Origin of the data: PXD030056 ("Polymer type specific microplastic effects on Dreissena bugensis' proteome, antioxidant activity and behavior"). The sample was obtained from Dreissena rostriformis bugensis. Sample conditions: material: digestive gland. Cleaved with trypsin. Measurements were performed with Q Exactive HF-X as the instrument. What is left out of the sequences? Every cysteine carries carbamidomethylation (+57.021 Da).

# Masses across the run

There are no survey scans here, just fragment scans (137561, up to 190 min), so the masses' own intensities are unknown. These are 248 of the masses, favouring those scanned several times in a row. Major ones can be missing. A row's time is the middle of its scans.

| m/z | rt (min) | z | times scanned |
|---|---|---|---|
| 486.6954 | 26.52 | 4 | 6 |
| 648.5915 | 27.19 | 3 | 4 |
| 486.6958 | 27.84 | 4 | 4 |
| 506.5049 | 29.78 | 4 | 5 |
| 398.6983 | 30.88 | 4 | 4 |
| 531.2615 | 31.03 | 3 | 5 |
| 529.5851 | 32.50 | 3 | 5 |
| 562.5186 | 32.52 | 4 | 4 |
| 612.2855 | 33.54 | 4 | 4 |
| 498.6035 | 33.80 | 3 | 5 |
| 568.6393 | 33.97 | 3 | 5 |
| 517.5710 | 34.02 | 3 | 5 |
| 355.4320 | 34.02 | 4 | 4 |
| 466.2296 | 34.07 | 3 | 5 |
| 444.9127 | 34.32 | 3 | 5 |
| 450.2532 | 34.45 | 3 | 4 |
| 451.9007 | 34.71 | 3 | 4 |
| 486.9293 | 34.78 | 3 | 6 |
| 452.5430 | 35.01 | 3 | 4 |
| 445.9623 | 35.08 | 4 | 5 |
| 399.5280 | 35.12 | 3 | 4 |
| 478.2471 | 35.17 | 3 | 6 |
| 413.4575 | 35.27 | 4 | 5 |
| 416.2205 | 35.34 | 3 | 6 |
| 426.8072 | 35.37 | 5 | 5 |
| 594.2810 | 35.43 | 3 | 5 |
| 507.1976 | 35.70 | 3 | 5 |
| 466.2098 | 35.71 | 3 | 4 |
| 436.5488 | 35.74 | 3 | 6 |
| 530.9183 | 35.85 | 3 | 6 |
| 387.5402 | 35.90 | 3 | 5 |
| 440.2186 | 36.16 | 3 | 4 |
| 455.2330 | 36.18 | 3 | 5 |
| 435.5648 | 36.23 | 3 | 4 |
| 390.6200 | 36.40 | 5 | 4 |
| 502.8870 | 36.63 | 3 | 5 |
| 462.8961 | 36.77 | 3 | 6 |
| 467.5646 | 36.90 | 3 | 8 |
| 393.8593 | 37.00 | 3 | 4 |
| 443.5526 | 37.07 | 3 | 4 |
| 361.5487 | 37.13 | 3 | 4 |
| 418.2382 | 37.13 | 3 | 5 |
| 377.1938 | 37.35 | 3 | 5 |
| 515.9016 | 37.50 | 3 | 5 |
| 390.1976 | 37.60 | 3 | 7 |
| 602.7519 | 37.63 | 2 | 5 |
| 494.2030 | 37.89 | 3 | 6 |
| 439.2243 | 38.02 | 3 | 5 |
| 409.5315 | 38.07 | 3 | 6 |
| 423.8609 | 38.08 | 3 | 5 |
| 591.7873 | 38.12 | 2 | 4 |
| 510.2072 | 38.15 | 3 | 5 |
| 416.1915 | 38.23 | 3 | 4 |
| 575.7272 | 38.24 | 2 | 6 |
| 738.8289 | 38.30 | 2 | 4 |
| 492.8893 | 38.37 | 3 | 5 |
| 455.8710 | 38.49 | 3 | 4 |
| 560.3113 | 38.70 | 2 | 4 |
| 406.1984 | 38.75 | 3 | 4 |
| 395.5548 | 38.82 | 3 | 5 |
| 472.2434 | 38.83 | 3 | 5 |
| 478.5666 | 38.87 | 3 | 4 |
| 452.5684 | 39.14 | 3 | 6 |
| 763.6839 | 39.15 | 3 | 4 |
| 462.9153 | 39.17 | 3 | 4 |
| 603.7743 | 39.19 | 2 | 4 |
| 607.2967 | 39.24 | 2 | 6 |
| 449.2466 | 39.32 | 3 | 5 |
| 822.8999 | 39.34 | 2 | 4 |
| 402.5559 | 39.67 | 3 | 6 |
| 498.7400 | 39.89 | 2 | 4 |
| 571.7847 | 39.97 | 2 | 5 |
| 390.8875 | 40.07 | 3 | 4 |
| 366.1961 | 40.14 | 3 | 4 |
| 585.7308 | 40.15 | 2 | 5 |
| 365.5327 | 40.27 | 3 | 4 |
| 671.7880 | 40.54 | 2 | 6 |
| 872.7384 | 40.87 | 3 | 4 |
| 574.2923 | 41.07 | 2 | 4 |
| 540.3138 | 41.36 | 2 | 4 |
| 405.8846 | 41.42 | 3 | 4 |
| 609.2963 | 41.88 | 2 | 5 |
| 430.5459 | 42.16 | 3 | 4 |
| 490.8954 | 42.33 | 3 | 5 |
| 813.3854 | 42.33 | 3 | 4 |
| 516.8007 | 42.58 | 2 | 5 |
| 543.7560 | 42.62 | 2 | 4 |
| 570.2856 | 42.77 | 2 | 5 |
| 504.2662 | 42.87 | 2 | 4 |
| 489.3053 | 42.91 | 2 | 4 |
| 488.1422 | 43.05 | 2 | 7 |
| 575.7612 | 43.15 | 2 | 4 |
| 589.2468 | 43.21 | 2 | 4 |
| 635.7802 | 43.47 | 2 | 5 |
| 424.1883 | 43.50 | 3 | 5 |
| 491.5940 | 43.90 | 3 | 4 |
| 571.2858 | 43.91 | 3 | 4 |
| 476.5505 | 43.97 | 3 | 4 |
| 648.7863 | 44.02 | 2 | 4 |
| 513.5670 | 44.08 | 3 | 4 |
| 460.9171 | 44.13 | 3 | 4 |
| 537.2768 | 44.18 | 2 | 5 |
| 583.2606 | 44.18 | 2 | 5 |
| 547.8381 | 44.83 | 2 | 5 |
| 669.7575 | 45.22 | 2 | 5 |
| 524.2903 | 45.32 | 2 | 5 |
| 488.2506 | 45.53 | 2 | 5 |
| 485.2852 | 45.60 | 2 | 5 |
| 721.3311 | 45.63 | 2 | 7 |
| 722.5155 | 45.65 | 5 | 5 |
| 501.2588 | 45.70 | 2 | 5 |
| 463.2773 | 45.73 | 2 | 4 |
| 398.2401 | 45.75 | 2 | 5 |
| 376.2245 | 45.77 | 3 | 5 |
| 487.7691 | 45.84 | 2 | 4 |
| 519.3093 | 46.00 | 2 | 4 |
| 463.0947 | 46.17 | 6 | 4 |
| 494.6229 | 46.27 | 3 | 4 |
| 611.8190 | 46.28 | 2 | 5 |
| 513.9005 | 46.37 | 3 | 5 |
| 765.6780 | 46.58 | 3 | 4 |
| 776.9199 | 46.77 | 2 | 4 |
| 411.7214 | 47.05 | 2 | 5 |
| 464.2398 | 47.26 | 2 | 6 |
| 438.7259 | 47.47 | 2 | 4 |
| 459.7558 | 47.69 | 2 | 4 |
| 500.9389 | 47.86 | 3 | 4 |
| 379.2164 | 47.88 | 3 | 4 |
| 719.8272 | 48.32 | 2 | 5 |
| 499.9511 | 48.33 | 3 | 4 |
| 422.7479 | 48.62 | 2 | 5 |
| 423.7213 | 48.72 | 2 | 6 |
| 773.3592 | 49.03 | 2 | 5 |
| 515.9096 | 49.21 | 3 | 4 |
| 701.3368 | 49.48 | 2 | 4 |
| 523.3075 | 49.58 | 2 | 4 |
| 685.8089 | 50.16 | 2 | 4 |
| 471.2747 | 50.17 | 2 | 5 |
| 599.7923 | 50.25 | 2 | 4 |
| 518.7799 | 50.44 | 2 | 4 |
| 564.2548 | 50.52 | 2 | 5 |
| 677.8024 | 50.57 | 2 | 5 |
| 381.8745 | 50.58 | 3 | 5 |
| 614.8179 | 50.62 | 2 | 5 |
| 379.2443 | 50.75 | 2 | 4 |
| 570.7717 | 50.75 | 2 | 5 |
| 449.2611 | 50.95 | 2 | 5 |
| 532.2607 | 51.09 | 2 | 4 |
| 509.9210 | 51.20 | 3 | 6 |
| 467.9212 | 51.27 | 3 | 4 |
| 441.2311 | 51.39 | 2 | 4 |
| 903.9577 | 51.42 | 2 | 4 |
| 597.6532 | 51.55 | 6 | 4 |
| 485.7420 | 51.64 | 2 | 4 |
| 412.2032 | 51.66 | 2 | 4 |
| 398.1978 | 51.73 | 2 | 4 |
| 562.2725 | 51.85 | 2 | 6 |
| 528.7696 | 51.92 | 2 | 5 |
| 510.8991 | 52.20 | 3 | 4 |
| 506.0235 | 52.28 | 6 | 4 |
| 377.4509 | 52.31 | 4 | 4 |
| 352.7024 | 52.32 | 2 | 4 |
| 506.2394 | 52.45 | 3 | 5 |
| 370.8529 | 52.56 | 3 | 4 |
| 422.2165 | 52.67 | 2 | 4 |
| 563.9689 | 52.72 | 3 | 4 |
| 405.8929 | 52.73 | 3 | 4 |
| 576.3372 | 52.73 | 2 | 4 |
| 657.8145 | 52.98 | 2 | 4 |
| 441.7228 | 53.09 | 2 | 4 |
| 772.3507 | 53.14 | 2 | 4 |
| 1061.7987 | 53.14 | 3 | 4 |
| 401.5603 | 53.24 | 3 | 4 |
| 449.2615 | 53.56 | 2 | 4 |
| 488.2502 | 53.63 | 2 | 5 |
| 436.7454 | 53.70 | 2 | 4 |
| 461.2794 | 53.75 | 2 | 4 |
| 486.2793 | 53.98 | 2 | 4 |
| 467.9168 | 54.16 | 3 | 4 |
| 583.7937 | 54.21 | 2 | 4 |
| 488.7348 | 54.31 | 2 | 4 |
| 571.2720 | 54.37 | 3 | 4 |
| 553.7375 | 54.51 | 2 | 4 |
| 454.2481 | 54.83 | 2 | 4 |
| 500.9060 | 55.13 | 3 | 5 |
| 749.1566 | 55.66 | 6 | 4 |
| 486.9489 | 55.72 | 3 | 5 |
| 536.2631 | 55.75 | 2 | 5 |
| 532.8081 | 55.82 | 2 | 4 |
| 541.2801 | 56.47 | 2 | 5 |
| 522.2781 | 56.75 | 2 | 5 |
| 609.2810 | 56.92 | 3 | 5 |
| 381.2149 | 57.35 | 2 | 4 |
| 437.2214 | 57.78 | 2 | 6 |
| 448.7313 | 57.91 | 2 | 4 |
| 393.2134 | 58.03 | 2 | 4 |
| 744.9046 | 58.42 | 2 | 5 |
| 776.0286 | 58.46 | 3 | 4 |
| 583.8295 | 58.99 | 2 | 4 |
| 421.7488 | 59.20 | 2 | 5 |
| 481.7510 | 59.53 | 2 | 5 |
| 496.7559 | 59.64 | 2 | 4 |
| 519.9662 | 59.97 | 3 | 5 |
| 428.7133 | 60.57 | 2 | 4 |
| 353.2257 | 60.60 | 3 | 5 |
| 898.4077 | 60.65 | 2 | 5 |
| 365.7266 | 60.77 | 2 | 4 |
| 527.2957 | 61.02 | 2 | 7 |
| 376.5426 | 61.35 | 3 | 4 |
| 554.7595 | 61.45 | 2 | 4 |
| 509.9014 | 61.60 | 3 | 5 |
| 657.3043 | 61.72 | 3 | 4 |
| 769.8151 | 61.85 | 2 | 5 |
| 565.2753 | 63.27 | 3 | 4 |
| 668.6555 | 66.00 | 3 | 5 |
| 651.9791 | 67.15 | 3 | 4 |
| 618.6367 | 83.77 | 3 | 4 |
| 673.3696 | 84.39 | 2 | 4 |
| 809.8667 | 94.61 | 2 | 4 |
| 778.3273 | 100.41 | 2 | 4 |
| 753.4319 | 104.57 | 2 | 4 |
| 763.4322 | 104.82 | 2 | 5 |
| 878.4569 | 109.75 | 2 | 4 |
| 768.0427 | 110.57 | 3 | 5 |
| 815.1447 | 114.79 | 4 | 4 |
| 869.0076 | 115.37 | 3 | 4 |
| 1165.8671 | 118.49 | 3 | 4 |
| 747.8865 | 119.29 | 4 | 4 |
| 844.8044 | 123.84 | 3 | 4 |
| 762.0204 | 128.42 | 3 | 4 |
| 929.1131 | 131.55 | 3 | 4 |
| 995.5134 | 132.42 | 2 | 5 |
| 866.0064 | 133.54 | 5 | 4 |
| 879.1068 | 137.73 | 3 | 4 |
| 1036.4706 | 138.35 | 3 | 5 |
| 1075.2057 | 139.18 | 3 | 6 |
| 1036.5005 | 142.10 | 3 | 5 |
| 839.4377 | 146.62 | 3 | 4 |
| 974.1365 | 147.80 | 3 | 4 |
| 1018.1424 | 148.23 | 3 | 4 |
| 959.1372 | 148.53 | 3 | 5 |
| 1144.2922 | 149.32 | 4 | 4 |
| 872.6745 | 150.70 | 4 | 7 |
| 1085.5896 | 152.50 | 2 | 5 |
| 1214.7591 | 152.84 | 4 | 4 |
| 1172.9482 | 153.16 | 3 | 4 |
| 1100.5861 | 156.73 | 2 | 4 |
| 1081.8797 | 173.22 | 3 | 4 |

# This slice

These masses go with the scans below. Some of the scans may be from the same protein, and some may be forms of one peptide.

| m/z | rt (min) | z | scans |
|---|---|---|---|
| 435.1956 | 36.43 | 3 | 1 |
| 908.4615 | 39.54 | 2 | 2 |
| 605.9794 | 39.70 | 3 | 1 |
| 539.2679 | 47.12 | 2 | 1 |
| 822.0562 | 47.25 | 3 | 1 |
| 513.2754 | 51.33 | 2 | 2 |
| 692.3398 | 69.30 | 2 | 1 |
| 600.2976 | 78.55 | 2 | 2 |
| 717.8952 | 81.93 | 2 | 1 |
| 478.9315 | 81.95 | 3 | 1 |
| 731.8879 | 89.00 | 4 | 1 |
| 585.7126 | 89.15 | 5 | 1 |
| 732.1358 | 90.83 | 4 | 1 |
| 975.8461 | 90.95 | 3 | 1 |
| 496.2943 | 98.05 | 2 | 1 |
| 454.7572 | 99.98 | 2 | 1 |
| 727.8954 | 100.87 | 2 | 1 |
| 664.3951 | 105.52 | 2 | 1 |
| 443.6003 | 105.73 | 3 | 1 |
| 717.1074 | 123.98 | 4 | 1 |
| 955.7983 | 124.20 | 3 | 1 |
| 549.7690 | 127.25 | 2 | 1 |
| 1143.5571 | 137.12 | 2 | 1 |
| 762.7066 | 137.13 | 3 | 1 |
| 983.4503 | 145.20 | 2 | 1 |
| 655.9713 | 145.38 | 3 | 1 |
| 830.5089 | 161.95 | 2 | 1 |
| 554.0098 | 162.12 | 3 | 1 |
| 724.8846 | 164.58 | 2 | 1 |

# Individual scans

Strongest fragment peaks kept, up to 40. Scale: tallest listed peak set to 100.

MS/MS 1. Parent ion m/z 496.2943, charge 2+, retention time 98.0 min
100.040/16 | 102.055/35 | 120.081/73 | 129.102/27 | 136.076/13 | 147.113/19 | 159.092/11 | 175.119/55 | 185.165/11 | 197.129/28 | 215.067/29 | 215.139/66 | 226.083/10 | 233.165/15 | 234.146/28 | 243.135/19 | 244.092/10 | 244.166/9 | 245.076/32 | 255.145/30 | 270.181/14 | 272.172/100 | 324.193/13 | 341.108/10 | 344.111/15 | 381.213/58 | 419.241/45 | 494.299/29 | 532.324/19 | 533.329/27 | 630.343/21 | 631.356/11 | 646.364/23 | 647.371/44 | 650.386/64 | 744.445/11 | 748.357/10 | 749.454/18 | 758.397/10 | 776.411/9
Suggested sequence: ELVGVIFSK, 0.99
Peak annotations: y1+ = 147.113 | y2+ = 234.146 | y3+ = 381.213 | y4+ = 494.299 | y6+ = 650.386 | y7+ = 749.454 | b2+ = 243.135 | y1-H2O+ = 129.102 | b3-H2O+ = 324.193 | a1+ = 102.055 | a2+ = 215.139 | internal-LVG = 270.181 | F immonium = 120.081

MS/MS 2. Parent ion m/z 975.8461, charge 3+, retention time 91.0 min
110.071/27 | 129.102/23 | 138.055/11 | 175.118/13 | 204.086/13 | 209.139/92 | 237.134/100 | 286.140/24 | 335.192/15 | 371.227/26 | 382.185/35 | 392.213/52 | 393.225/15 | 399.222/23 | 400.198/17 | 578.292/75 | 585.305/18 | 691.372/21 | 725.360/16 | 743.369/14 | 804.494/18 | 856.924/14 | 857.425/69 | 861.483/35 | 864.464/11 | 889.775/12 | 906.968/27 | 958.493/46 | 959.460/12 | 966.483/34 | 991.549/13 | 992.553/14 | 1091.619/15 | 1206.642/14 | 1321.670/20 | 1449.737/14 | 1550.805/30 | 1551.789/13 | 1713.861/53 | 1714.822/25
Suggested sequence: KIEPELTGKDPVSTHDASTN[Deamidated]GLINFIK, 0.30
Peak annotations: y7+ = 804.494 | b3+ = 371.227 | y1-H2O+ = 129.102 | H immonium = 110.071

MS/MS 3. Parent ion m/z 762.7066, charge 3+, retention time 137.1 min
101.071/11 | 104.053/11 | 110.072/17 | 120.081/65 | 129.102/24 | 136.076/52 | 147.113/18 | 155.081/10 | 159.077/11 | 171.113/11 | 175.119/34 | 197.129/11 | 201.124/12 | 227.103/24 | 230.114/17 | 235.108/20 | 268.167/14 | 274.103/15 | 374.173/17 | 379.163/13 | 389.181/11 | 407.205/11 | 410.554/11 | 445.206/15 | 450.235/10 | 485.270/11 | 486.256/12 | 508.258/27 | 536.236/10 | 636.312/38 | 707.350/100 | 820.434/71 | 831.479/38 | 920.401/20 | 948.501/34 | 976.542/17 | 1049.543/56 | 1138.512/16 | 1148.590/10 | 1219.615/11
Suggested sequence: ASYGVTDPEFAVTQLAQTTMR, 0.99
Peak annotations: y1+ = 175.119 | y3+ = 407.205 | y4+ = 508.258 | y5+ = 636.312 | y6+ = 707.350 | y7+ = 820.434 | y8+ = 948.501 | y9+ = 1049.543 | y10+ = 1148.590 | b2+ = 159.077 | b4+ = 379.163 | b9+ = 920.401 | b11+ = 1138.512 | internal-AV = 171.113 | internal-VT = 201.124 | internal-PE = 227.103 | internal-TQ = 230.114 | internal-PEF = 374.173 | internal-PEFA = 445.206 | Q immonium = 101.071 | M immonium = 104.053 | F immonium = 120.081 | Y immonium = 136.076

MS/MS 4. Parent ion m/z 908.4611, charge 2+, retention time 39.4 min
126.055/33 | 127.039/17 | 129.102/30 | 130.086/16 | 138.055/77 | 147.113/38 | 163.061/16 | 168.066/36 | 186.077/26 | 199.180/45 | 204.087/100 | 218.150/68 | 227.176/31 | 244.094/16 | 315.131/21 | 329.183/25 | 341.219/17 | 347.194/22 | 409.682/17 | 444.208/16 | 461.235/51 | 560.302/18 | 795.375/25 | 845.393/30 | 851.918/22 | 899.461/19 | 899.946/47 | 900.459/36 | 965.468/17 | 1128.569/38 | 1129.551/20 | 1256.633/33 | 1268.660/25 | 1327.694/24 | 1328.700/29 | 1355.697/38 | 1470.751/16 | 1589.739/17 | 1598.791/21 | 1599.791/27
Suggested sequence: ILNSEANRTEQVNEAK, 0.99
Peak annotations: y1+ = 147.113 | y2+ = 218.150 | y3+ = 347.194 | y4+ = 461.235 | y5+ = 560.302 | y14+ = 1589.739 | y14++ = 795.375 | y15++ = 851.918 | b2+ = 227.176 | b3+ = 341.219 | b10+ = 1128.569 | b11+ = 1256.633 | b12+ = 1355.697 | b14+ = 1598.791 | y1-H2O+ = 129.102 | y1-NH3+ = 130.086 | y3-H2O+ = 329.183 | y4-NH3+ = 444.208 | y8-H2O+ = 900.459 | a2+ = 199.180 | a12+ = 1327.694 | precursor-H2O++ = 899.461 | precursor-NH3++ = 899.946 | internal-NE = 244.094 | internal-EAN = 315.131 | a12+ M+1 = 1328.700 | b14+ M+1 = 1599.791

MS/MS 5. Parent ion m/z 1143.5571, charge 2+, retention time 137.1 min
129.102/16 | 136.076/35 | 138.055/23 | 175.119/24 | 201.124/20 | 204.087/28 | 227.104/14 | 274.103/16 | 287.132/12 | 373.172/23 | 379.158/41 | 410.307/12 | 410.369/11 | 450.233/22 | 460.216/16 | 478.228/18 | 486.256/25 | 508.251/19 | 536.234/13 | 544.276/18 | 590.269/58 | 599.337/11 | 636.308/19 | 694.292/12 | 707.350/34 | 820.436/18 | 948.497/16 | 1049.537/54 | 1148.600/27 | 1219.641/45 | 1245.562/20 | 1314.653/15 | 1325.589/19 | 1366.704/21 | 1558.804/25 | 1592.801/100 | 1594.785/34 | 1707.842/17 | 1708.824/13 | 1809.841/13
Same neutral mass as scan 3, at another charge and at about the same time. Shared peaks include that scan's y1+, y4+, y5+, y6+, y7+, y8+, y9+ and y10+.
Suggested sequence: ASYGVTDPEFAVTQLAQTTMR, 0.99
Peak annotations: y1+ = 175.119 | y4+ = 508.251 | y5+ = 636.308 | y6+ = 707.350 | y7+ = 820.436 | y8+ = 948.497 | y9+ = 1049.537 | y10+ = 1148.600 | y11+ = 1219.641 | y12+ = 1366.704 | y14+ = 1592.801 | y15+ = 1707.842 | b4+ = 379.158 | b5+ = 478.228 | b7+ = 694.292 | b5-H2O+ = 460.216 | a5+ = 450.233 | internal-VT = 201.124 | internal-PE = 227.104 | internal-GVTD = 373.172 | internal-PEFAV = 544.276 | Y immonium = 136.076

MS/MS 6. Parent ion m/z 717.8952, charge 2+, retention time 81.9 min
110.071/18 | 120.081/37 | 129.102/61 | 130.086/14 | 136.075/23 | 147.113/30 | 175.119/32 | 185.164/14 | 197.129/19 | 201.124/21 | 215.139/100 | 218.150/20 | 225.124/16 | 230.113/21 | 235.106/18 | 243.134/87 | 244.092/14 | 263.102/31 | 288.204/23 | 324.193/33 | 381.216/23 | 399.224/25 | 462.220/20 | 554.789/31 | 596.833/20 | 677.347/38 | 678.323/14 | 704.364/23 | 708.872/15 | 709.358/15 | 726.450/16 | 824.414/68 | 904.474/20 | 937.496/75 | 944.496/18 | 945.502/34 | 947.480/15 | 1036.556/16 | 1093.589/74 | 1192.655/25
Compared with scan 1, this peptide measures about 443.20 Da heavier. Recurring here: that scan's b2+ and y1+. Shifted by that mass: scan 1's y2+ to 677.347 (y6+ here), y3+ to 824.414 (y7+ here), y4+ to 937.496 (y8+ here), y6+ to 1093.589 (y10+ here), y7+ to 1192.655 (y11+ here).
Suggested sequence: ELVGVIFSKDEAK, 0.99
Peak annotations: y1+ = 147.113 | y2+ = 218.150 | y4+ = 462.220 | y6+ = 677.347 | y7+ = 824.414 | y8+ = 937.496 | y10+ = 1093.589 | y11+ = 1192.655 | y11++ = 596.833 | b2+ = 243.134 | b4+ = 399.224 | y1-H2O+ = 129.102 | y1-NH3+ = 130.086 | y2-NH3+ = 201.124 | b2-H2O+ = 225.124 | b3-H2O+ = 324.193 | b4-H2O+ = 381.216 | a2+ = 215.139 | internal-FS = 235.106 | F immonium = 120.081

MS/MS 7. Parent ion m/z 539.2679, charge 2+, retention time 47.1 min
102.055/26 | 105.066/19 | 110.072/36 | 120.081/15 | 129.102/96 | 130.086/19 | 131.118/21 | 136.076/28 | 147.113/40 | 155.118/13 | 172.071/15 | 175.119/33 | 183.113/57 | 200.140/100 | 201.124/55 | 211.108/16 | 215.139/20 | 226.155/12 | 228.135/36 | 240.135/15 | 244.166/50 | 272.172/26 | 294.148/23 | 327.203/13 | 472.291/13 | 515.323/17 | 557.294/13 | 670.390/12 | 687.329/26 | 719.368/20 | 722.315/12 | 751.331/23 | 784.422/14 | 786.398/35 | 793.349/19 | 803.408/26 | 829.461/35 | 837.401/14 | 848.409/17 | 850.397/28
Suggested sequence: NLVNEDVM[Oxidation]K, 0.99
Peak annotations: y1+ = 147.113 | y2+ = 294.148 | y6+ = 751.331 | y7+ = 850.397 | b2+ = 228.135 | b3+ = 327.203 | y1-H2O+ = 129.102 | y1-NH3+ = 130.086 | y6-CH4SO+ = 687.329 | y7-CH4SO+ = 786.398 | b2-NH3+ = 211.108 | a2+ = 200.140 | E immonium = 102.055

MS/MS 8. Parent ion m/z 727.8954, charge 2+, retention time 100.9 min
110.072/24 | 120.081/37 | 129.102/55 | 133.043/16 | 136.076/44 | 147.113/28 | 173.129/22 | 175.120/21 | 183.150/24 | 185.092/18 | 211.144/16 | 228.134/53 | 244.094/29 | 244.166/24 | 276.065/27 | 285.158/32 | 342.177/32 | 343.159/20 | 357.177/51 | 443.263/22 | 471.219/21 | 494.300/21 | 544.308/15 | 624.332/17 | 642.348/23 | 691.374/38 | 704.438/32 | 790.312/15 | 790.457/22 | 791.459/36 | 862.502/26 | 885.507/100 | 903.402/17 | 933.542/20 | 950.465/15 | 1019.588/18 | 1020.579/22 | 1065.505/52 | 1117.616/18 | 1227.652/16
Suggested sequence: [Carbamyl]-AIGGEVPATSTLAPK, 0.85
Peak annotations: y1+ = 147.113 | y2+ = 244.166 | y9+ = 885.507 | y9++ = 443.263 | y13+ = 1227.652 | b2+ = 228.134 | b3+ = 285.158 | b4+ = 342.177 | b5+ = 471.219 | y1-H2O+ = 129.102 | internal-GGE = 244.094 | internal-GGEV = 343.159 | internal-IGGE = 357.177

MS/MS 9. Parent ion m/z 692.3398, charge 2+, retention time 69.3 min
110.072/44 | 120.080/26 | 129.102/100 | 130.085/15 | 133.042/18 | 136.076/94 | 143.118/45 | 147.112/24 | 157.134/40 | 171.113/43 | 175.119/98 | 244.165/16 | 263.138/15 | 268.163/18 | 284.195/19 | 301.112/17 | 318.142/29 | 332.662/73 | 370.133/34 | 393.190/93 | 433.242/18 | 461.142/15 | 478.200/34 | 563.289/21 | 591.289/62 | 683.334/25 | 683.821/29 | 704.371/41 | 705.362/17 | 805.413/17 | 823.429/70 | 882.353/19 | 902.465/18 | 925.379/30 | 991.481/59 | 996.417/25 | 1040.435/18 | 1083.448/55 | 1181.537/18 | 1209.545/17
Suggested sequence: GLLSAYDRDSMR, 0.90
Peak annotations: y1+ = 175.119 | y3+ = 393.190 | b2+ = 171.113 | b3+ = 284.195 | b9+ = 991.481 | b11+ = 1209.545 | y7-NH3+ = 925.379 | y8-NH3+ = 996.417 | y9-NH3+ = 1083.448 | a2+ = 143.118 | precursor-H2O++ = 683.334 | precursor-NH3++ = 683.821 | Y immonium = 136.076

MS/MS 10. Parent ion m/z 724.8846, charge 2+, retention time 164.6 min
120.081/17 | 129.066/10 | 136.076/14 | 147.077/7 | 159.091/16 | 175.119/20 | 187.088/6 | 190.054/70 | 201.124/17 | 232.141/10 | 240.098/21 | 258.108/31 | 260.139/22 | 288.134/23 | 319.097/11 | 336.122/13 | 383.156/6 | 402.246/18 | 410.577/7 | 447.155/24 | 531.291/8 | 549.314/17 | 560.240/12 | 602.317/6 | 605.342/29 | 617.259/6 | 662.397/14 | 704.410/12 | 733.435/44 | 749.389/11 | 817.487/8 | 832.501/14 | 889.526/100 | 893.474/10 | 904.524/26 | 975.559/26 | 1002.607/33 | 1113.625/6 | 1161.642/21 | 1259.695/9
Suggested sequence: not identified

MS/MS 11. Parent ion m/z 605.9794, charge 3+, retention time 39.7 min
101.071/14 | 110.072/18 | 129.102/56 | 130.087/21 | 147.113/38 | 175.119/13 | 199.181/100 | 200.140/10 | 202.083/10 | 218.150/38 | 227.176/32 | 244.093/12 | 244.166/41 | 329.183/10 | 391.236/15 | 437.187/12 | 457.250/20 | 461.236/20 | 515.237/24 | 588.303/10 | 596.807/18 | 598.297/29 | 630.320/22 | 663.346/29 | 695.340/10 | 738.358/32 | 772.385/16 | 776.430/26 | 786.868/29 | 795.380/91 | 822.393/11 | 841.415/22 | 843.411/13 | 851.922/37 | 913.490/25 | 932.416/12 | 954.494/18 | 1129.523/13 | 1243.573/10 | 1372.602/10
The same neutral mass as scan 4, at another charge and at about the same time. The peaks in common include scan 4's b2+, y1+, y2+, y4+, y14++ and y15++.
Suggested sequence: ILNSEANRTEQVNEAK, 0.90
Peak annotations: y1+ = 147.113 | y2+ = 218.150 | y4+ = 461.236 | y11++ = 630.320 | y13++ = 738.358 | y14++ = 795.380 | y15++ = 851.922 | b2+ = 227.176 | y1-H2O+ = 129.102 | y1-NH3+ = 130.087 | y2-H2O+ = 200.140 | y3-H2O+ = 329.183 | y14-NH3++ = 786.868 | y15-NH3++ = 843.411 | a2+ = 199.181 | internal-NS = 202.083 | internal-NE = 244.093 | Q immonium = 101.071

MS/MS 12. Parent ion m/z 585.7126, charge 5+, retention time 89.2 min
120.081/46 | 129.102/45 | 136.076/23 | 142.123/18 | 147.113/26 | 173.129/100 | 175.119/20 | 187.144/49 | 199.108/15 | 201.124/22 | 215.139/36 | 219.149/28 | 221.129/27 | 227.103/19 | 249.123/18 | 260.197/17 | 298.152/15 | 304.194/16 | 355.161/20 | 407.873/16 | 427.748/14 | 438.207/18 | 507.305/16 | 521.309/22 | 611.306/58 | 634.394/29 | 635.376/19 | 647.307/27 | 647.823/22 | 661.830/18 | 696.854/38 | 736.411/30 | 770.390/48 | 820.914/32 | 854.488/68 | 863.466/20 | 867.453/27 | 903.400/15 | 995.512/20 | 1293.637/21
Suggested sequence: KIEPELTGKDPVSTHDASTNGLINFIK, 0.60
Peak annotations: y1+ = 147.113 | y2+ = 260.197 | y4+ = 521.309 | y5+ = 634.394 | y1-H2O+ = 129.102 | F immonium = 120.081
Probable co-eluting peptide: SLYEHCIITPEQMTQGFKR (4+, m/z 585.28): y1+ = 175.119 | b2+ = 201.124 | y4+ = 507.305 | y6+ = 736.411 | y7+ = 867.453 | b7+ = 903.400 | y8+ = 995.512

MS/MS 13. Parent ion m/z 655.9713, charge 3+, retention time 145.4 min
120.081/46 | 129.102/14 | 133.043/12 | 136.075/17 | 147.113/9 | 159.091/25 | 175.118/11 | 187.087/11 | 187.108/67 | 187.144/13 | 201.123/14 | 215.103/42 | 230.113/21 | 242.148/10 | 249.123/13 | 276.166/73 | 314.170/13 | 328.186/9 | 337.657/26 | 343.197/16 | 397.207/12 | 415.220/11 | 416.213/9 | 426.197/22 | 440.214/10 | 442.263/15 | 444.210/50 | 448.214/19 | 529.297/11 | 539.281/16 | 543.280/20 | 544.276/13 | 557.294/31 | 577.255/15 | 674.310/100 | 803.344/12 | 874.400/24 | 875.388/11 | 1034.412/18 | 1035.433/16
Suggested sequence: DVVTFLAWCAEPEGDTR, 0.99
Peak annotations: y1+ = 175.118 | y2+ = 276.166 | y4+ = 448.214 | y5+ = 577.255 | y6+ = 674.310 | y6++ = 337.657 | y7+ = 803.344 | y8+ = 874.400 | y9+ = 1034.412 | b2+ = 215.103 | b3+ = 314.170 | b4+ = 415.220 | b4-H2O+ = 397.207 | b5-H2O+ = 544.276 | a2+ = 187.108 | internal-VT = 201.123 | internal-TF = 249.123 | F immonium = 120.081 | C(cam) immonium = 133.043 | W immonium = 159.091

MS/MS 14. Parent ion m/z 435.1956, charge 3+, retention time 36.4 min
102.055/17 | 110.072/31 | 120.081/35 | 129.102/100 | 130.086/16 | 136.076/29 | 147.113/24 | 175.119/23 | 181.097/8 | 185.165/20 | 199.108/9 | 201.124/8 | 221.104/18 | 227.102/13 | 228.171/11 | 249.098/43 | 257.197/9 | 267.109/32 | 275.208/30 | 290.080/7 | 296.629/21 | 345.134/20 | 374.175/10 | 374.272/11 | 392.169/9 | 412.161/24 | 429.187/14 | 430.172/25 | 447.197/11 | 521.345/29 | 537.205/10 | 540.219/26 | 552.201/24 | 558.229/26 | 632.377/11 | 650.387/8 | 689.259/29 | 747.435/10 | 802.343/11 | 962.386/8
Suggested sequence: IVECIHCGCR, 0.99
Peak annotations: y1+ = 175.119 | y3+ = 392.169 | y4+ = 552.201 | y5+ = 689.259 | y5++ = 345.134 | y6+ = 802.343 | y8-H2O++ = 537.205 | a2+ = 185.165 | precursor-H2O+++ = 429.187 | internal-ECIH = 540.219 | E immonium = 102.055 | H immonium = 110.072
Probable co-eluting peptide: EHYQPEFVKK (3+, m/z 435.56): y1+ = 147.113 | b2+ = 267.109 | y2+ = 275.208 | b3+ = 430.172 | y4+ = 521.345 | b4+ = 558.229 | y5+ = 650.387 | y6+ = 747.435

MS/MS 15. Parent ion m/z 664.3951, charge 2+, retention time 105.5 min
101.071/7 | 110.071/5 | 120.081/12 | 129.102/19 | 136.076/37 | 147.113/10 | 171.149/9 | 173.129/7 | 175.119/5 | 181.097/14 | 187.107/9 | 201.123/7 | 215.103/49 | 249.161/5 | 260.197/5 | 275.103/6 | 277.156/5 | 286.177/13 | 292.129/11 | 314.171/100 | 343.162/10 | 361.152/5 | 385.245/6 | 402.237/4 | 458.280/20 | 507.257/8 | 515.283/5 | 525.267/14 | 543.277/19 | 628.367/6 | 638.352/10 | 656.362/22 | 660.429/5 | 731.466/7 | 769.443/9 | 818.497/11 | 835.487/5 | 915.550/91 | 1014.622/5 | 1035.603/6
Suggested sequence: VDVVPSASSLIIK, 0.99
Peak annotations: y1+ = 147.113 | y2+ = 260.197 | y6+ = 660.429 | y7+ = 731.466 | y8+ = 818.497 | y9+ = 915.550 | y9++ = 458.280 | y10+ = 1014.622 | b2+ = 215.103 | b3+ = 314.171 | y1-H2O+ = 129.102 | a2+ = 187.107 | a3+ = 286.177 | internal-SL-CO = 173.129 | internal-SL = 201.123 | internal-PSAS = 343.162 | internal-PSASSL = 543.277

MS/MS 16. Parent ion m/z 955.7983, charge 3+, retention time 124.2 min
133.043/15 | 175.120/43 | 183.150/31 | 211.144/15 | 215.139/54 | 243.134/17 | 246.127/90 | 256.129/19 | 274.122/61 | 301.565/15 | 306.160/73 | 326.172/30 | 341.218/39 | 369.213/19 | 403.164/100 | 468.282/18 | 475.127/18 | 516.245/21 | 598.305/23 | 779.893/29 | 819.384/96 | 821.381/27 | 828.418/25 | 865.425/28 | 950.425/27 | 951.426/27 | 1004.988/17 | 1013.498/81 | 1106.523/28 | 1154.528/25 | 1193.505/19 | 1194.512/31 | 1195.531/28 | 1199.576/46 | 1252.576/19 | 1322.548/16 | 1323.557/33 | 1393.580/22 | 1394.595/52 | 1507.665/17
Suggested sequence: TGPIVWGEPGTN[Deamidated]GQHAFYQLIHQGTR, 0.80
Peak annotations: y1+ = 175.120 | y5+ = 598.305 | y14++ = 828.418 | y18++ = 1013.498 | y20++ = 1106.523 | y21++ = 1199.576 | b3+ = 256.129 | b4+ = 369.213 | b5+ = 468.282 | y18-NH3++ = 1004.988 | a4+ = 341.218

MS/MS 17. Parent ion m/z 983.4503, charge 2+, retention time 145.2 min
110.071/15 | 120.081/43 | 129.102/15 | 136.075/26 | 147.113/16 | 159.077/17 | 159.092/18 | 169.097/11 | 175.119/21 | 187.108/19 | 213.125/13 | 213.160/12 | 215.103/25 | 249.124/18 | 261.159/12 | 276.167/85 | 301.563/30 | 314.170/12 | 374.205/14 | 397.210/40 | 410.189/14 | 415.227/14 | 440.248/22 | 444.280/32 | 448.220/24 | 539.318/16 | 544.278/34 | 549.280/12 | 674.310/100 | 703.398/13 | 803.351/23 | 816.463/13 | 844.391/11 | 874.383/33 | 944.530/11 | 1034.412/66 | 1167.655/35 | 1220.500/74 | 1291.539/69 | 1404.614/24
Same neutral mass as scan 13, at another charge and at about the same time. Recurring here: scan 13's b3+, y1+, y2+, y4+, y6+, y7+, y8+ and y9+.
Suggested sequence: DVVTFLAWCAEPEGDTR, 0.99
Peak annotations: y1+ = 175.119 | y2+ = 276.167 | y4+ = 448.220 | y6+ = 674.310 | y7+ = 803.351 | y8+ = 874.383 | y9+ = 1034.412 | y10+ = 1220.500 | y11+ = 1291.539 | y12+ = 1404.614 | b2+ = 215.103 | b3+ = 314.170 | b4-H2O+ = 397.210 | b5-H2O+ = 544.278 | a2+ = 187.108 | internal-TF = 249.124 | internal-FL = 261.159 | F immonium = 120.081 | W immonium = 159.092

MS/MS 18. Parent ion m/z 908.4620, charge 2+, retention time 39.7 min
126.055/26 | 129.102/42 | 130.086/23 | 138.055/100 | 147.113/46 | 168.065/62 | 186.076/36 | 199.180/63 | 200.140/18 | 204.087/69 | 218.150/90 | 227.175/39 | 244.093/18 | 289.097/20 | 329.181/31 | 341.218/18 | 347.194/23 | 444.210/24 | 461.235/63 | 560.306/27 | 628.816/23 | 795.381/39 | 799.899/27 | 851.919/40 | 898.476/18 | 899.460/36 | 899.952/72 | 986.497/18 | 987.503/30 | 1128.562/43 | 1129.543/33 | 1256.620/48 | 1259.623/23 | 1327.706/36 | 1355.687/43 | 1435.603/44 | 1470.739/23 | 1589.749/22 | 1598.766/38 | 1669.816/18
Same precursor as scan 4 and at about the same time. Shared peaks include scan 4's y1+, y2+, y3+, y4+, y5+, y14+, y14++ and y15++.
Suggested sequence: ILNSEANRTEQVNEAK, 0.99
Peak annotations: y1+ = 147.113 | y2+ = 218.150 | y3+ = 347.194 | y4+ = 461.235 | y5+ = 560.306 | y11+ = 1259.623 | y14+ = 1589.749 | y14++ = 795.381 | y15++ = 851.919 | b2+ = 227.175 | b3+ = 341.218 | b8+ = 898.476 | b10+ = 1128.562 | b11+ = 1256.620 | b11++ = 628.816 | b12+ = 1355.687 | b14+ = 1598.766 | b14++ = 799.899 | b15+ = 1669.816 | y1-H2O+ = 129.102 | y1-NH3+ = 130.086 | y2-H2O+ = 200.140 | y3-H2O+ = 329.181 | y4-NH3+ = 444.210 | a2+ = 199.180 | precursor-H2O++ = 899.460 | precursor-NH3++ = 899.952 | internal-NE = 244.093

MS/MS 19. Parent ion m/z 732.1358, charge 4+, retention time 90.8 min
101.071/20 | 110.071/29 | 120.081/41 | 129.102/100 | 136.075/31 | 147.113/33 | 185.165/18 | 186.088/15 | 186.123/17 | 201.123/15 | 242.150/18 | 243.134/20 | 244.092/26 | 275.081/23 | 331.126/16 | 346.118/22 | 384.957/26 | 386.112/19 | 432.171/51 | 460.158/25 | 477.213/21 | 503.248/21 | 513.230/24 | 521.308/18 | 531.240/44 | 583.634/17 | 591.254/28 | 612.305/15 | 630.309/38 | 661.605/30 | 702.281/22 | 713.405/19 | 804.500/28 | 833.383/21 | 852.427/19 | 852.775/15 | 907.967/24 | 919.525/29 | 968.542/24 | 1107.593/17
Suggested sequence: KIEPELTGKDPVSTHDASTN[Deamidated]GLINFIK, 0.90
Peak annotations: y1+ = 147.113 | y4+ = 521.308 | y7+ = 804.500 | y8+ = 919.525 | y10+ = 1107.593 | y17++ = 907.967 | y1-H2O+ = 129.102 | H immonium = 110.071 | F immonium = 120.081

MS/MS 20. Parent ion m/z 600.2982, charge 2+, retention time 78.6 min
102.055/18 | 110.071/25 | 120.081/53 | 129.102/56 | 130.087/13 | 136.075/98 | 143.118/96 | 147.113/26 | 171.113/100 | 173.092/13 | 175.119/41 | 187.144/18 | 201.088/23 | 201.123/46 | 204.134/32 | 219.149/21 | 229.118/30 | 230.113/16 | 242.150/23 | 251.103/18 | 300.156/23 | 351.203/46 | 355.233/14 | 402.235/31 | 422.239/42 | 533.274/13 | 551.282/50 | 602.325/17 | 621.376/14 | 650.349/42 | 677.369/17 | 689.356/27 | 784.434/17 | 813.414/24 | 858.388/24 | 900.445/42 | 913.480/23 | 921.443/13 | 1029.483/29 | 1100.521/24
Suggested sequence: VAESYVEAFGK, 0.99
Peak annotations: y1+ = 147.113 | y2+ = 204.134 | y3+ = 351.203 | y4+ = 422.239 | y5+ = 551.282 | y6+ = 650.349 | y7+ = 813.414 | y8+ = 900.445 | y9+ = 1029.483 | y10+ = 1100.521 | b2+ = 171.113 | b3+ = 300.156 | y1-H2O+ = 129.102 | y1-NH3+ = 130.087 | y5-H2O+ = 533.274 | a2+ = 143.118 | internal-AE-CO = 173.092 | internal-AE = 201.088 | internal-VE-CO = 201.123 | internal-VE = 229.118 | internal-SY = 251.103 | E immonium = 102.055 | F immonium = 120.081 | Y immonium = 136.075

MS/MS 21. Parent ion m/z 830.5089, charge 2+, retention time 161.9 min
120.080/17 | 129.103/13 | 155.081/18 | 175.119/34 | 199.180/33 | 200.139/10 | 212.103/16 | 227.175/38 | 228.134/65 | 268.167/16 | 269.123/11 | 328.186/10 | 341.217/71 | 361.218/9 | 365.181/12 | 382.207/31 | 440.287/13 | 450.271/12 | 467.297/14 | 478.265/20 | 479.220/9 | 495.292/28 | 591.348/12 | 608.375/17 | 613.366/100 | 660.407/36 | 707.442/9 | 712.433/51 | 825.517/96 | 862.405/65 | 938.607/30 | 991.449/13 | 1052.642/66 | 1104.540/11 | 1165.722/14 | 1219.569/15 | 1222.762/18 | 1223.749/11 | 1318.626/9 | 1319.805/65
Suggested sequence: unknown

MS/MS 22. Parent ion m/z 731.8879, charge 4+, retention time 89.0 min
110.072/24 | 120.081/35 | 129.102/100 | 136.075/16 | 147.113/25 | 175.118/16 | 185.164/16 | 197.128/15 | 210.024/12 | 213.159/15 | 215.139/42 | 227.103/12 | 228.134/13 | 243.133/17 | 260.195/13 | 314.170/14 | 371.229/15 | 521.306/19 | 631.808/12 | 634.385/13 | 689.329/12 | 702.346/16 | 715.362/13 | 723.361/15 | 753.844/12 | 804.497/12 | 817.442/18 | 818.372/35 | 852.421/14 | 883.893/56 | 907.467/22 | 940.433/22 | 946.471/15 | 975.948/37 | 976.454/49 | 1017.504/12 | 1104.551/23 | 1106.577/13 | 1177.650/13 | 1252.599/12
Relative to scan 19, the neutral mass is about 0.99 Da lighter. The peaks in common include that scan's y1+, y4+ and y7+. Moved by the same mass, divided by the ion's charge: that scan's y17++ to 907.467.
Suggested sequence: KIEPELTGKDPVSTHDASTNGLINFIK, 0.90
Peak annotations: y1+ = 147.113 | y2+ = 260.195 | y4+ = 521.306 | y5+ = 634.385 | y7+ = 804.497 | y11+ = 1177.650 | y13++ = 715.362 | y17++ = 907.467 | b3+ = 371.229 | y1-H2O+ = 129.102 | H immonium = 110.072 | F immonium = 120.081

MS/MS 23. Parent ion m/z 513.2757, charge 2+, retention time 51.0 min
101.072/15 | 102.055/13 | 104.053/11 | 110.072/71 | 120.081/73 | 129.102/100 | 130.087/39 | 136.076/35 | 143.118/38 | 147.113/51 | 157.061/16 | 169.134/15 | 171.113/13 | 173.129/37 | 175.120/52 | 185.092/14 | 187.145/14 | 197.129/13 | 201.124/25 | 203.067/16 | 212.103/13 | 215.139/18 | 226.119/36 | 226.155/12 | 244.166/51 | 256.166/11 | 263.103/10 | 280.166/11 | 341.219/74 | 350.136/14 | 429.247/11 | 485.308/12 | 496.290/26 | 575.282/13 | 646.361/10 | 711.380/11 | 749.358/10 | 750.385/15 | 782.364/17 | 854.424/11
Suggested sequence: SDFVVHPPK, 0.98
Peak annotations: y1+ = 147.113 | y2+ = 244.166 | y3+ = 341.219 | b2+ = 203.067 | b3+ = 350.136 | y1-H2O+ = 129.102 | y1-NH3+ = 130.087 | y2-H2O+ = 226.155 | H immonium = 110.072 | F immonium = 120.081

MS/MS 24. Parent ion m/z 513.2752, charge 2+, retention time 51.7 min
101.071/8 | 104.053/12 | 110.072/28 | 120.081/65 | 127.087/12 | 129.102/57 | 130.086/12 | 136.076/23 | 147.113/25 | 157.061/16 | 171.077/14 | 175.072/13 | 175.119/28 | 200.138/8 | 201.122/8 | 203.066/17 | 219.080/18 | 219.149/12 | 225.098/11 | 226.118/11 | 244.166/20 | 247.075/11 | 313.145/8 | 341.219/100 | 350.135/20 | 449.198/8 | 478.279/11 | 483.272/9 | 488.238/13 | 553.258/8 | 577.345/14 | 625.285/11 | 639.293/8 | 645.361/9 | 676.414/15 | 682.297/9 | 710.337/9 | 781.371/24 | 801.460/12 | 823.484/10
The same precursor as scan 23. Recurring here: that scan's b2+, b3+, y1+, y2+ and y3+.
Suggested sequence: SDFVVHPPK, 0.99
Peak annotations: y1+ = 147.113 | y2+ = 244.166 | y3+ = 341.219 | y4+ = 478.279 | y5+ = 577.345 | y6+ = 676.414 | y7+ = 823.484 | b2+ = 203.066 | b3+ = 350.135 | y1-H2O+ = 129.102 | y1-NH3+ = 130.086 | a2+ = 175.072 | internal-FVVH = 483.272 | H immonium = 110.072 | F immonium = 120.081

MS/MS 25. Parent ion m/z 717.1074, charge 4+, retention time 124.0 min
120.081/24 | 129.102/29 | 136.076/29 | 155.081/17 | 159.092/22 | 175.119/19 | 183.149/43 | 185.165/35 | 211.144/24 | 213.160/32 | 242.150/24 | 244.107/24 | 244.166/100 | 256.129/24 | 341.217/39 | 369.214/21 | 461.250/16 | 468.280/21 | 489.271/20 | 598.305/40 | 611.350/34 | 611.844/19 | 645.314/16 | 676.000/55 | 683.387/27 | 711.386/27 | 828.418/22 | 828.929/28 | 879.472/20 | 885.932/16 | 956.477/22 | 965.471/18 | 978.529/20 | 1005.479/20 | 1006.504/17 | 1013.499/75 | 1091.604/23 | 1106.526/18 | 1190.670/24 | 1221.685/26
Suggested sequence: TGPIVWGEPGTN[Deamidated]GQHAFYQLIHQGTR, 0.85
Peak annotations: y1+ = 175.119 | y4+ = 461.250 | y5+ = 598.305 | y14++ = 828.418 | y15++ = 885.932 | y18++ = 1013.499 | y18+++ = 676.000 | y20++ = 1106.526 | b3+ = 256.129 | b4+ = 369.214 | b5+ = 468.280 | b7+ = 711.386 | a4+ = 341.217 | a7+ = 683.387 | F immonium = 120.081 | Y immonium = 136.076 | W immonium = 159.092

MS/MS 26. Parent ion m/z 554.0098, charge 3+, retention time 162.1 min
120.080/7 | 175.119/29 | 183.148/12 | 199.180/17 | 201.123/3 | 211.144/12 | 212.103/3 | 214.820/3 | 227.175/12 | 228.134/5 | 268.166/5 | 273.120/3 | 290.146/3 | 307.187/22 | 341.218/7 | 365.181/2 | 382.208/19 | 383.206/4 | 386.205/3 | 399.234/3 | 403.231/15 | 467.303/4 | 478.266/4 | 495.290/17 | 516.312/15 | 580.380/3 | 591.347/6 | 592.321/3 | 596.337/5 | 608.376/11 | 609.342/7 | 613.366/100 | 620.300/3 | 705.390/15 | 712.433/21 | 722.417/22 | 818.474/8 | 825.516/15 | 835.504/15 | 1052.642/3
Suggested sequence: no confident match

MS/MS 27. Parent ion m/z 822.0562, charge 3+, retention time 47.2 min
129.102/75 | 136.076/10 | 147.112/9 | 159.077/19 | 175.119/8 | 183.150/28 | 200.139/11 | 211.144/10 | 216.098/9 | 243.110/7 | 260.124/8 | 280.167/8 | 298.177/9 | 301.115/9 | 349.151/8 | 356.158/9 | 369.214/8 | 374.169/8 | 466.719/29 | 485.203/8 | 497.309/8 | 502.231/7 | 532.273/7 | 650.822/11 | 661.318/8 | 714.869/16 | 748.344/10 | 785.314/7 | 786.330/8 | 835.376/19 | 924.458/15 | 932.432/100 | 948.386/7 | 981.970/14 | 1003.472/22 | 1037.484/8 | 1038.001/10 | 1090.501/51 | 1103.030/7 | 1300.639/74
Suggested sequence: TGTNQDGQYAKPISAPSSEQQEK, 0.99
Peak annotations: y1+ = 147.112 | y4+ = 532.273 | y5+ = 661.318 | y6+ = 748.344 | y7+ = 835.376 | y8+ = 932.432 | y8++ = 466.719 | y9+ = 1003.472 | y10+ = 1090.501 | y12+ = 1300.639 | y12++ = 650.822 | y13++ = 714.869 | y17++ = 924.458 | y18++ = 981.970 | y20++ = 1103.030 | b2+ = 159.077 | b3+ = 260.124 | b4+ = 374.169 | b5+ = 502.231 | y1-H2O+ = 129.102 | y19-NH3++ = 1037.484 | b4-H2O+ = 356.158 | b5-NH3+ = 485.203 | b8-NH3+ = 785.314 | internal-PI-CO = 183.150 | internal-AK = 200.139 | internal-PI = 211.144 | internal-TN = 216.098 | internal-NQ = 243.110 | internal-PIS-H2O = 280.167 | internal-PIS = 298.177 | internal-QDG = 301.115 | internal-GQY = 349.151 | internal-PISA = 369.214 | Y immonium = 136.076

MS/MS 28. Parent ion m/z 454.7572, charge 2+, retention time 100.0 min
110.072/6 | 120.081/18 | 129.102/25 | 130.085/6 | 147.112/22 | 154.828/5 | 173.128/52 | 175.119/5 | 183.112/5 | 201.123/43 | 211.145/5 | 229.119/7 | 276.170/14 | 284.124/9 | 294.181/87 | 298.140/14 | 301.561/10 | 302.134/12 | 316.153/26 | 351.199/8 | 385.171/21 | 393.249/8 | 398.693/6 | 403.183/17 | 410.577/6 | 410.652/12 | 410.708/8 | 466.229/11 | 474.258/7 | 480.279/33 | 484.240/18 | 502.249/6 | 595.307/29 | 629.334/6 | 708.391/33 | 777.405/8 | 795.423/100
Suggested sequence: ISLDSVFK, 0.99
Peak annotations: y1+ = 147.112 | y2+ = 294.181 | y3+ = 393.249 | y4+ = 480.279 | y5+ = 595.307 | y6+ = 708.391 | y7+ = 795.423 | b2+ = 201.123 | y1-H2O+ = 129.102 | y1-NH3+ = 130.085 | y2-H2O+ = 276.170 | y7-H2O+ = 777.405 | b2-H2O+ = 183.112 | a2+ = 173.128 | internal-LD = 229.119 | internal-DSV-H2O = 284.124 | internal-DSV = 302.134 | internal-SLDS = 403.183 | F immonium = 120.081

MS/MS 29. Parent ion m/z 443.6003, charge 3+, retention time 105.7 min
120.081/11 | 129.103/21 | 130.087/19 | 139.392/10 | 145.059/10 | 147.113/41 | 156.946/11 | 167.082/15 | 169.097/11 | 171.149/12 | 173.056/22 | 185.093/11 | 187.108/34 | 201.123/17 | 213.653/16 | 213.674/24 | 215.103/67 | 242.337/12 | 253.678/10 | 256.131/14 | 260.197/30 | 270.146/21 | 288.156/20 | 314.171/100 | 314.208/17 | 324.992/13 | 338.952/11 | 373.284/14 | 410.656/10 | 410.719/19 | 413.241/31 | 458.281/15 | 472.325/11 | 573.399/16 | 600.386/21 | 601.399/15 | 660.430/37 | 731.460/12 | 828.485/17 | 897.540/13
Suggested sequence: VDVVPSASSLIIK picked at isotope +1, 0.99
Peak annotations: y1+ = 147.113 | y2+ = 260.197 | y3+ = 373.284 | y5+ = 573.399 | y6+ = 660.430 | y7+ = 731.460 | y9++ = 458.281 | b2+ = 215.103 | b3+ = 314.171 | b4+ = 413.241 | y1-H2O+ = 129.103 | y1-NH3+ = 130.087 | y9-H2O+ = 897.540 | a2+ = 187.108 | internal-PS-H2O = 167.082 | internal-PS = 185.093 | internal-SL = 201.123 | internal-PSA = 256.131 | internal-SSL-H2O = 270.146 | internal-SSL = 288.156 | internal-SLI = 314.208

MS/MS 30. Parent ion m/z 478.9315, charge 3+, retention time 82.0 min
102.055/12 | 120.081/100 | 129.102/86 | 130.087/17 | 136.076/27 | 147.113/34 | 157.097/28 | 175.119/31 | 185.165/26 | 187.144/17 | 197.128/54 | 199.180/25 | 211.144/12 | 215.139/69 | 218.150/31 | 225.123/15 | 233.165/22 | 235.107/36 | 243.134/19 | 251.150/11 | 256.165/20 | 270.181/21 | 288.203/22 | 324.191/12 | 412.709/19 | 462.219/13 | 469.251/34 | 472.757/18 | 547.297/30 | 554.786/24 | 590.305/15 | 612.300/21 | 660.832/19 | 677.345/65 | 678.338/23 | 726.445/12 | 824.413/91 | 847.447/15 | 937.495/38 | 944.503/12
The same neutral mass as scan 6, at another charge and at about the same time. Recurring here: that scan's b2+, y1+, y2+, y4+, y6+, y7+ and y8+.
Suggested sequence: ELVGVIFSKDEAK, 0.99
Peak annotations: y1+ = 147.113 | y2+ = 218.150 | y4+ = 462.219 | y6+ = 677.345 | y7+ = 824.413 | y7++ = 412.709 | y8+ = 937.495 | y8++ = 469.251 | y10++ = 547.297 | b2+ = 243.134 | y1-H2O+ = 129.102 | y1-NH3+ = 130.087 | b2-H2O+ = 225.123 | b3-H2O+ = 324.191 | a1+ = 102.055 | a2+ = 215.139 | internal-VG = 157.097 | internal-FS = 235.107 | internal-VGV = 256.165 | internal-LVG = 270.181 | F immonium = 120.081

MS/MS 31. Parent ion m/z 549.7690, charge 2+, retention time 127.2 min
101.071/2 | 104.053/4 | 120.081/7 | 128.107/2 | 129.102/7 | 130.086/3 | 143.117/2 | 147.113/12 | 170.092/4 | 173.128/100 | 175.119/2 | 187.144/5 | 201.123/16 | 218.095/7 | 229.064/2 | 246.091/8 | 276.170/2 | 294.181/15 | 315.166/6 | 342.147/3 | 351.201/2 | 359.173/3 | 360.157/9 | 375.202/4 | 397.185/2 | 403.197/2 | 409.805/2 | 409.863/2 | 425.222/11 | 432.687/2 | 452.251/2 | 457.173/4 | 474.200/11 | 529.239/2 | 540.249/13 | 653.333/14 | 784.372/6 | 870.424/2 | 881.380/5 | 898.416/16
Suggested sequence: SLNMLDMFK, 0.99
Peak annotations: y1+ = 147.113 | y2+ = 294.181 | y3+ = 425.222 | y4+ = 540.249 | y5+ = 653.333 | y6+ = 784.372 | y7+ = 898.416 | b2+ = 201.123 | b3+ = 315.166 | y1-H2O+ = 129.102 | y1-NH3+ = 130.086 | y2-H2O+ = 276.170 | a2+ = 173.128 | internal-NM-CO = 218.095 | internal-NM = 246.091 | internal-LNM = 359.173 | internal-MLD = 360.157 | internal-NMLD = 474.200 | M immonium = 104.053 | F immonium = 120.081

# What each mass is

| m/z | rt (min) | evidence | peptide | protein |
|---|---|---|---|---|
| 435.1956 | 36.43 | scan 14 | IVECIHCGCR | Protein BUD31 homolog (A0A9D4RMY5) |
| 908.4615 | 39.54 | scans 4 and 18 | ILNSEANRTEQVNEAK | Band 7 domain-containing protein (A0A9D4KNN3) |
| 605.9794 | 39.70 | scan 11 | ILNSEANRTEQVNEAK | Band 7 domain-containing protein (A0A9D4KNN3) |
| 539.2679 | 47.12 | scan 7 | NLVNEDVM[Oxidation]K | Glucose-6-phosphate isomerase (A0A9D4E2K9) |
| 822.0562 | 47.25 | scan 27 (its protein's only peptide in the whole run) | TGTNQDGQYAKPISAPSSEQQEK | Ketosynthase family 3 (KS3) domain-containing protein (A0A9D4BTZ2) (rests on one peptide) |
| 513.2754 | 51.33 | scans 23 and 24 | SDFVVHPPK | Cytochrome c domain-containing protein (A0A9D4EBV1) |
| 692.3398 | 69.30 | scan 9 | GLLSAYDRDSMR | Cytochrome c domain-containing protein (A0A9D4EBV1) |
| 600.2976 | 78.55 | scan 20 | VAESYVEAFGK | Band 7 domain-containing protein (A0A9D4KNN3) |
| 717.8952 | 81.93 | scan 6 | ELVGVIFSKDEAK | Cytochrome c domain-containing protein (A0A9D4EBV1) |
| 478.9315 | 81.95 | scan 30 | ELVGVIFSKDEAK | Cytochrome c domain-containing protein (A0A9D4EBV1) |
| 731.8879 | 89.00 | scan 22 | KIEPELTGKDPVSTHDASTNGLINFIK | Glucose-6-phosphate isomerase (A0A9D4E2K9) |
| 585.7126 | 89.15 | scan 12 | KIEPELTGKDPVSTHDASTNGLINFIK (uncertain) | Glucose-6-phosphate isomerase (A0A9D4E2K9), if the peptide is right |
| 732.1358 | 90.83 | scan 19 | KIEPELTGKDPVSTHDASTN[Deamidated]GLINFIK | Glucose-6-phosphate isomerase (A0A9D4E2K9) |
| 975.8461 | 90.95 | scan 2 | KIEPELTGKDPVSTHDASTN[Deamidated]GLINFIK (only a guess) | Glucose-6-phosphate isomerase (A0A9D4E2K9), if the peptide is right |
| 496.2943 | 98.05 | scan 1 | ELVGVIFSK | Cytochrome c domain-containing protein (A0A9D4EBV1) |
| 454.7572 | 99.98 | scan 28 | ISLDSVFK | Band 7 domain-containing protein (A0A9D4KNN3) |
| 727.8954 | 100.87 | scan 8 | [Carbamyl]-AIGGEVPATSTLAPK | Large ribosomal subunit protein uL11 (A0A9D4N733) |
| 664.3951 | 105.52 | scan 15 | VDVVPSASSLIIK | Large ribosomal subunit protein uL11 (A0A9D4N733) |
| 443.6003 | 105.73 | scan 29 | VDVVPSASSLIIK picked at isotope +1 | Large ribosomal subunit protein uL11 (A0A9D4N733) |
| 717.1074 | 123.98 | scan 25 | TGPIVWGEPGTN[Deamidated]GQHAFYQLIHQGTR | Glucose-6-phosphate isomerase (A0A9D4E2K9) |
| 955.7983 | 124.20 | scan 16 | TGPIVWGEPGTN[Deamidated]GQHAFYQLIHQGTR (uncertain) | Glucose-6-phosphate isomerase (A0A9D4E2K9), if the peptide is right |
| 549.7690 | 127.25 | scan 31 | SLNMLDMFK | Glucose-6-phosphate isomerase (A0A9D4E2K9) |
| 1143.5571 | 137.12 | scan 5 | ASYGVTDPEFAVTQLAQTTMR | Band 7 domain-containing protein (A0A9D4KNN3) |
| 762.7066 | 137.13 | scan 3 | ASYGVTDPEFAVTQLAQTTMR | Band 7 domain-containing protein (A0A9D4KNN3) |
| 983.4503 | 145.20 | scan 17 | DVVTFLAWCAEPEGDTR | Cytochrome c domain-containing protein (A0A9D4EBV1) |
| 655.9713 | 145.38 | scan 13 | DVVTFLAWCAEPEGDTR | Cytochrome c domain-containing protein (A0A9D4EBV1) |
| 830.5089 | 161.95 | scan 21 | unassigned | - |
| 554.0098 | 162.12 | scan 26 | unassigned | - |
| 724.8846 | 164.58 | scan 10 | unassigned | - |

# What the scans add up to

- Scans 1, 6, 9, 13, 17, 23, 24 and 30: 5 peptides of Cytochrome c domain-containing protein (DPMN_176872, A0A9D4EBV1, Dreissena polymorpha). These scans cover residues 65-73, 80-91, 114-126 and 249-265 of its 304 residues.
- Scans 3, 4, 5, 11, 18, 20 and 28: 4 peptides of Band 7 domain-containing protein (DPMN_116482, A0A9D4KNN3, Dreissena polymorpha). These scans cover residues 111-131, 137-144, 222-237 and 274-284 of its 373 residues.
- Scans 7, 19, 22, 25 and 31: 4 peptides of Glucose-6-phosphate isomerase (DPMN_173383, A0A9D4E2K9, Dreissena polymorpha). These scans cover residues 28-36, 63-71, 380-405 and 529-555 of its 559 residues. Scans 2, 12 and 16 may belong here too.
- Scans 8, 15 and 29: 2 peptides of Large ribosomal subunit protein uL11 (DPMN_014329, A0A9D4N733, Dreissena polymorpha). These scans cover residues 17-31 and 71-83 of its 165 residues.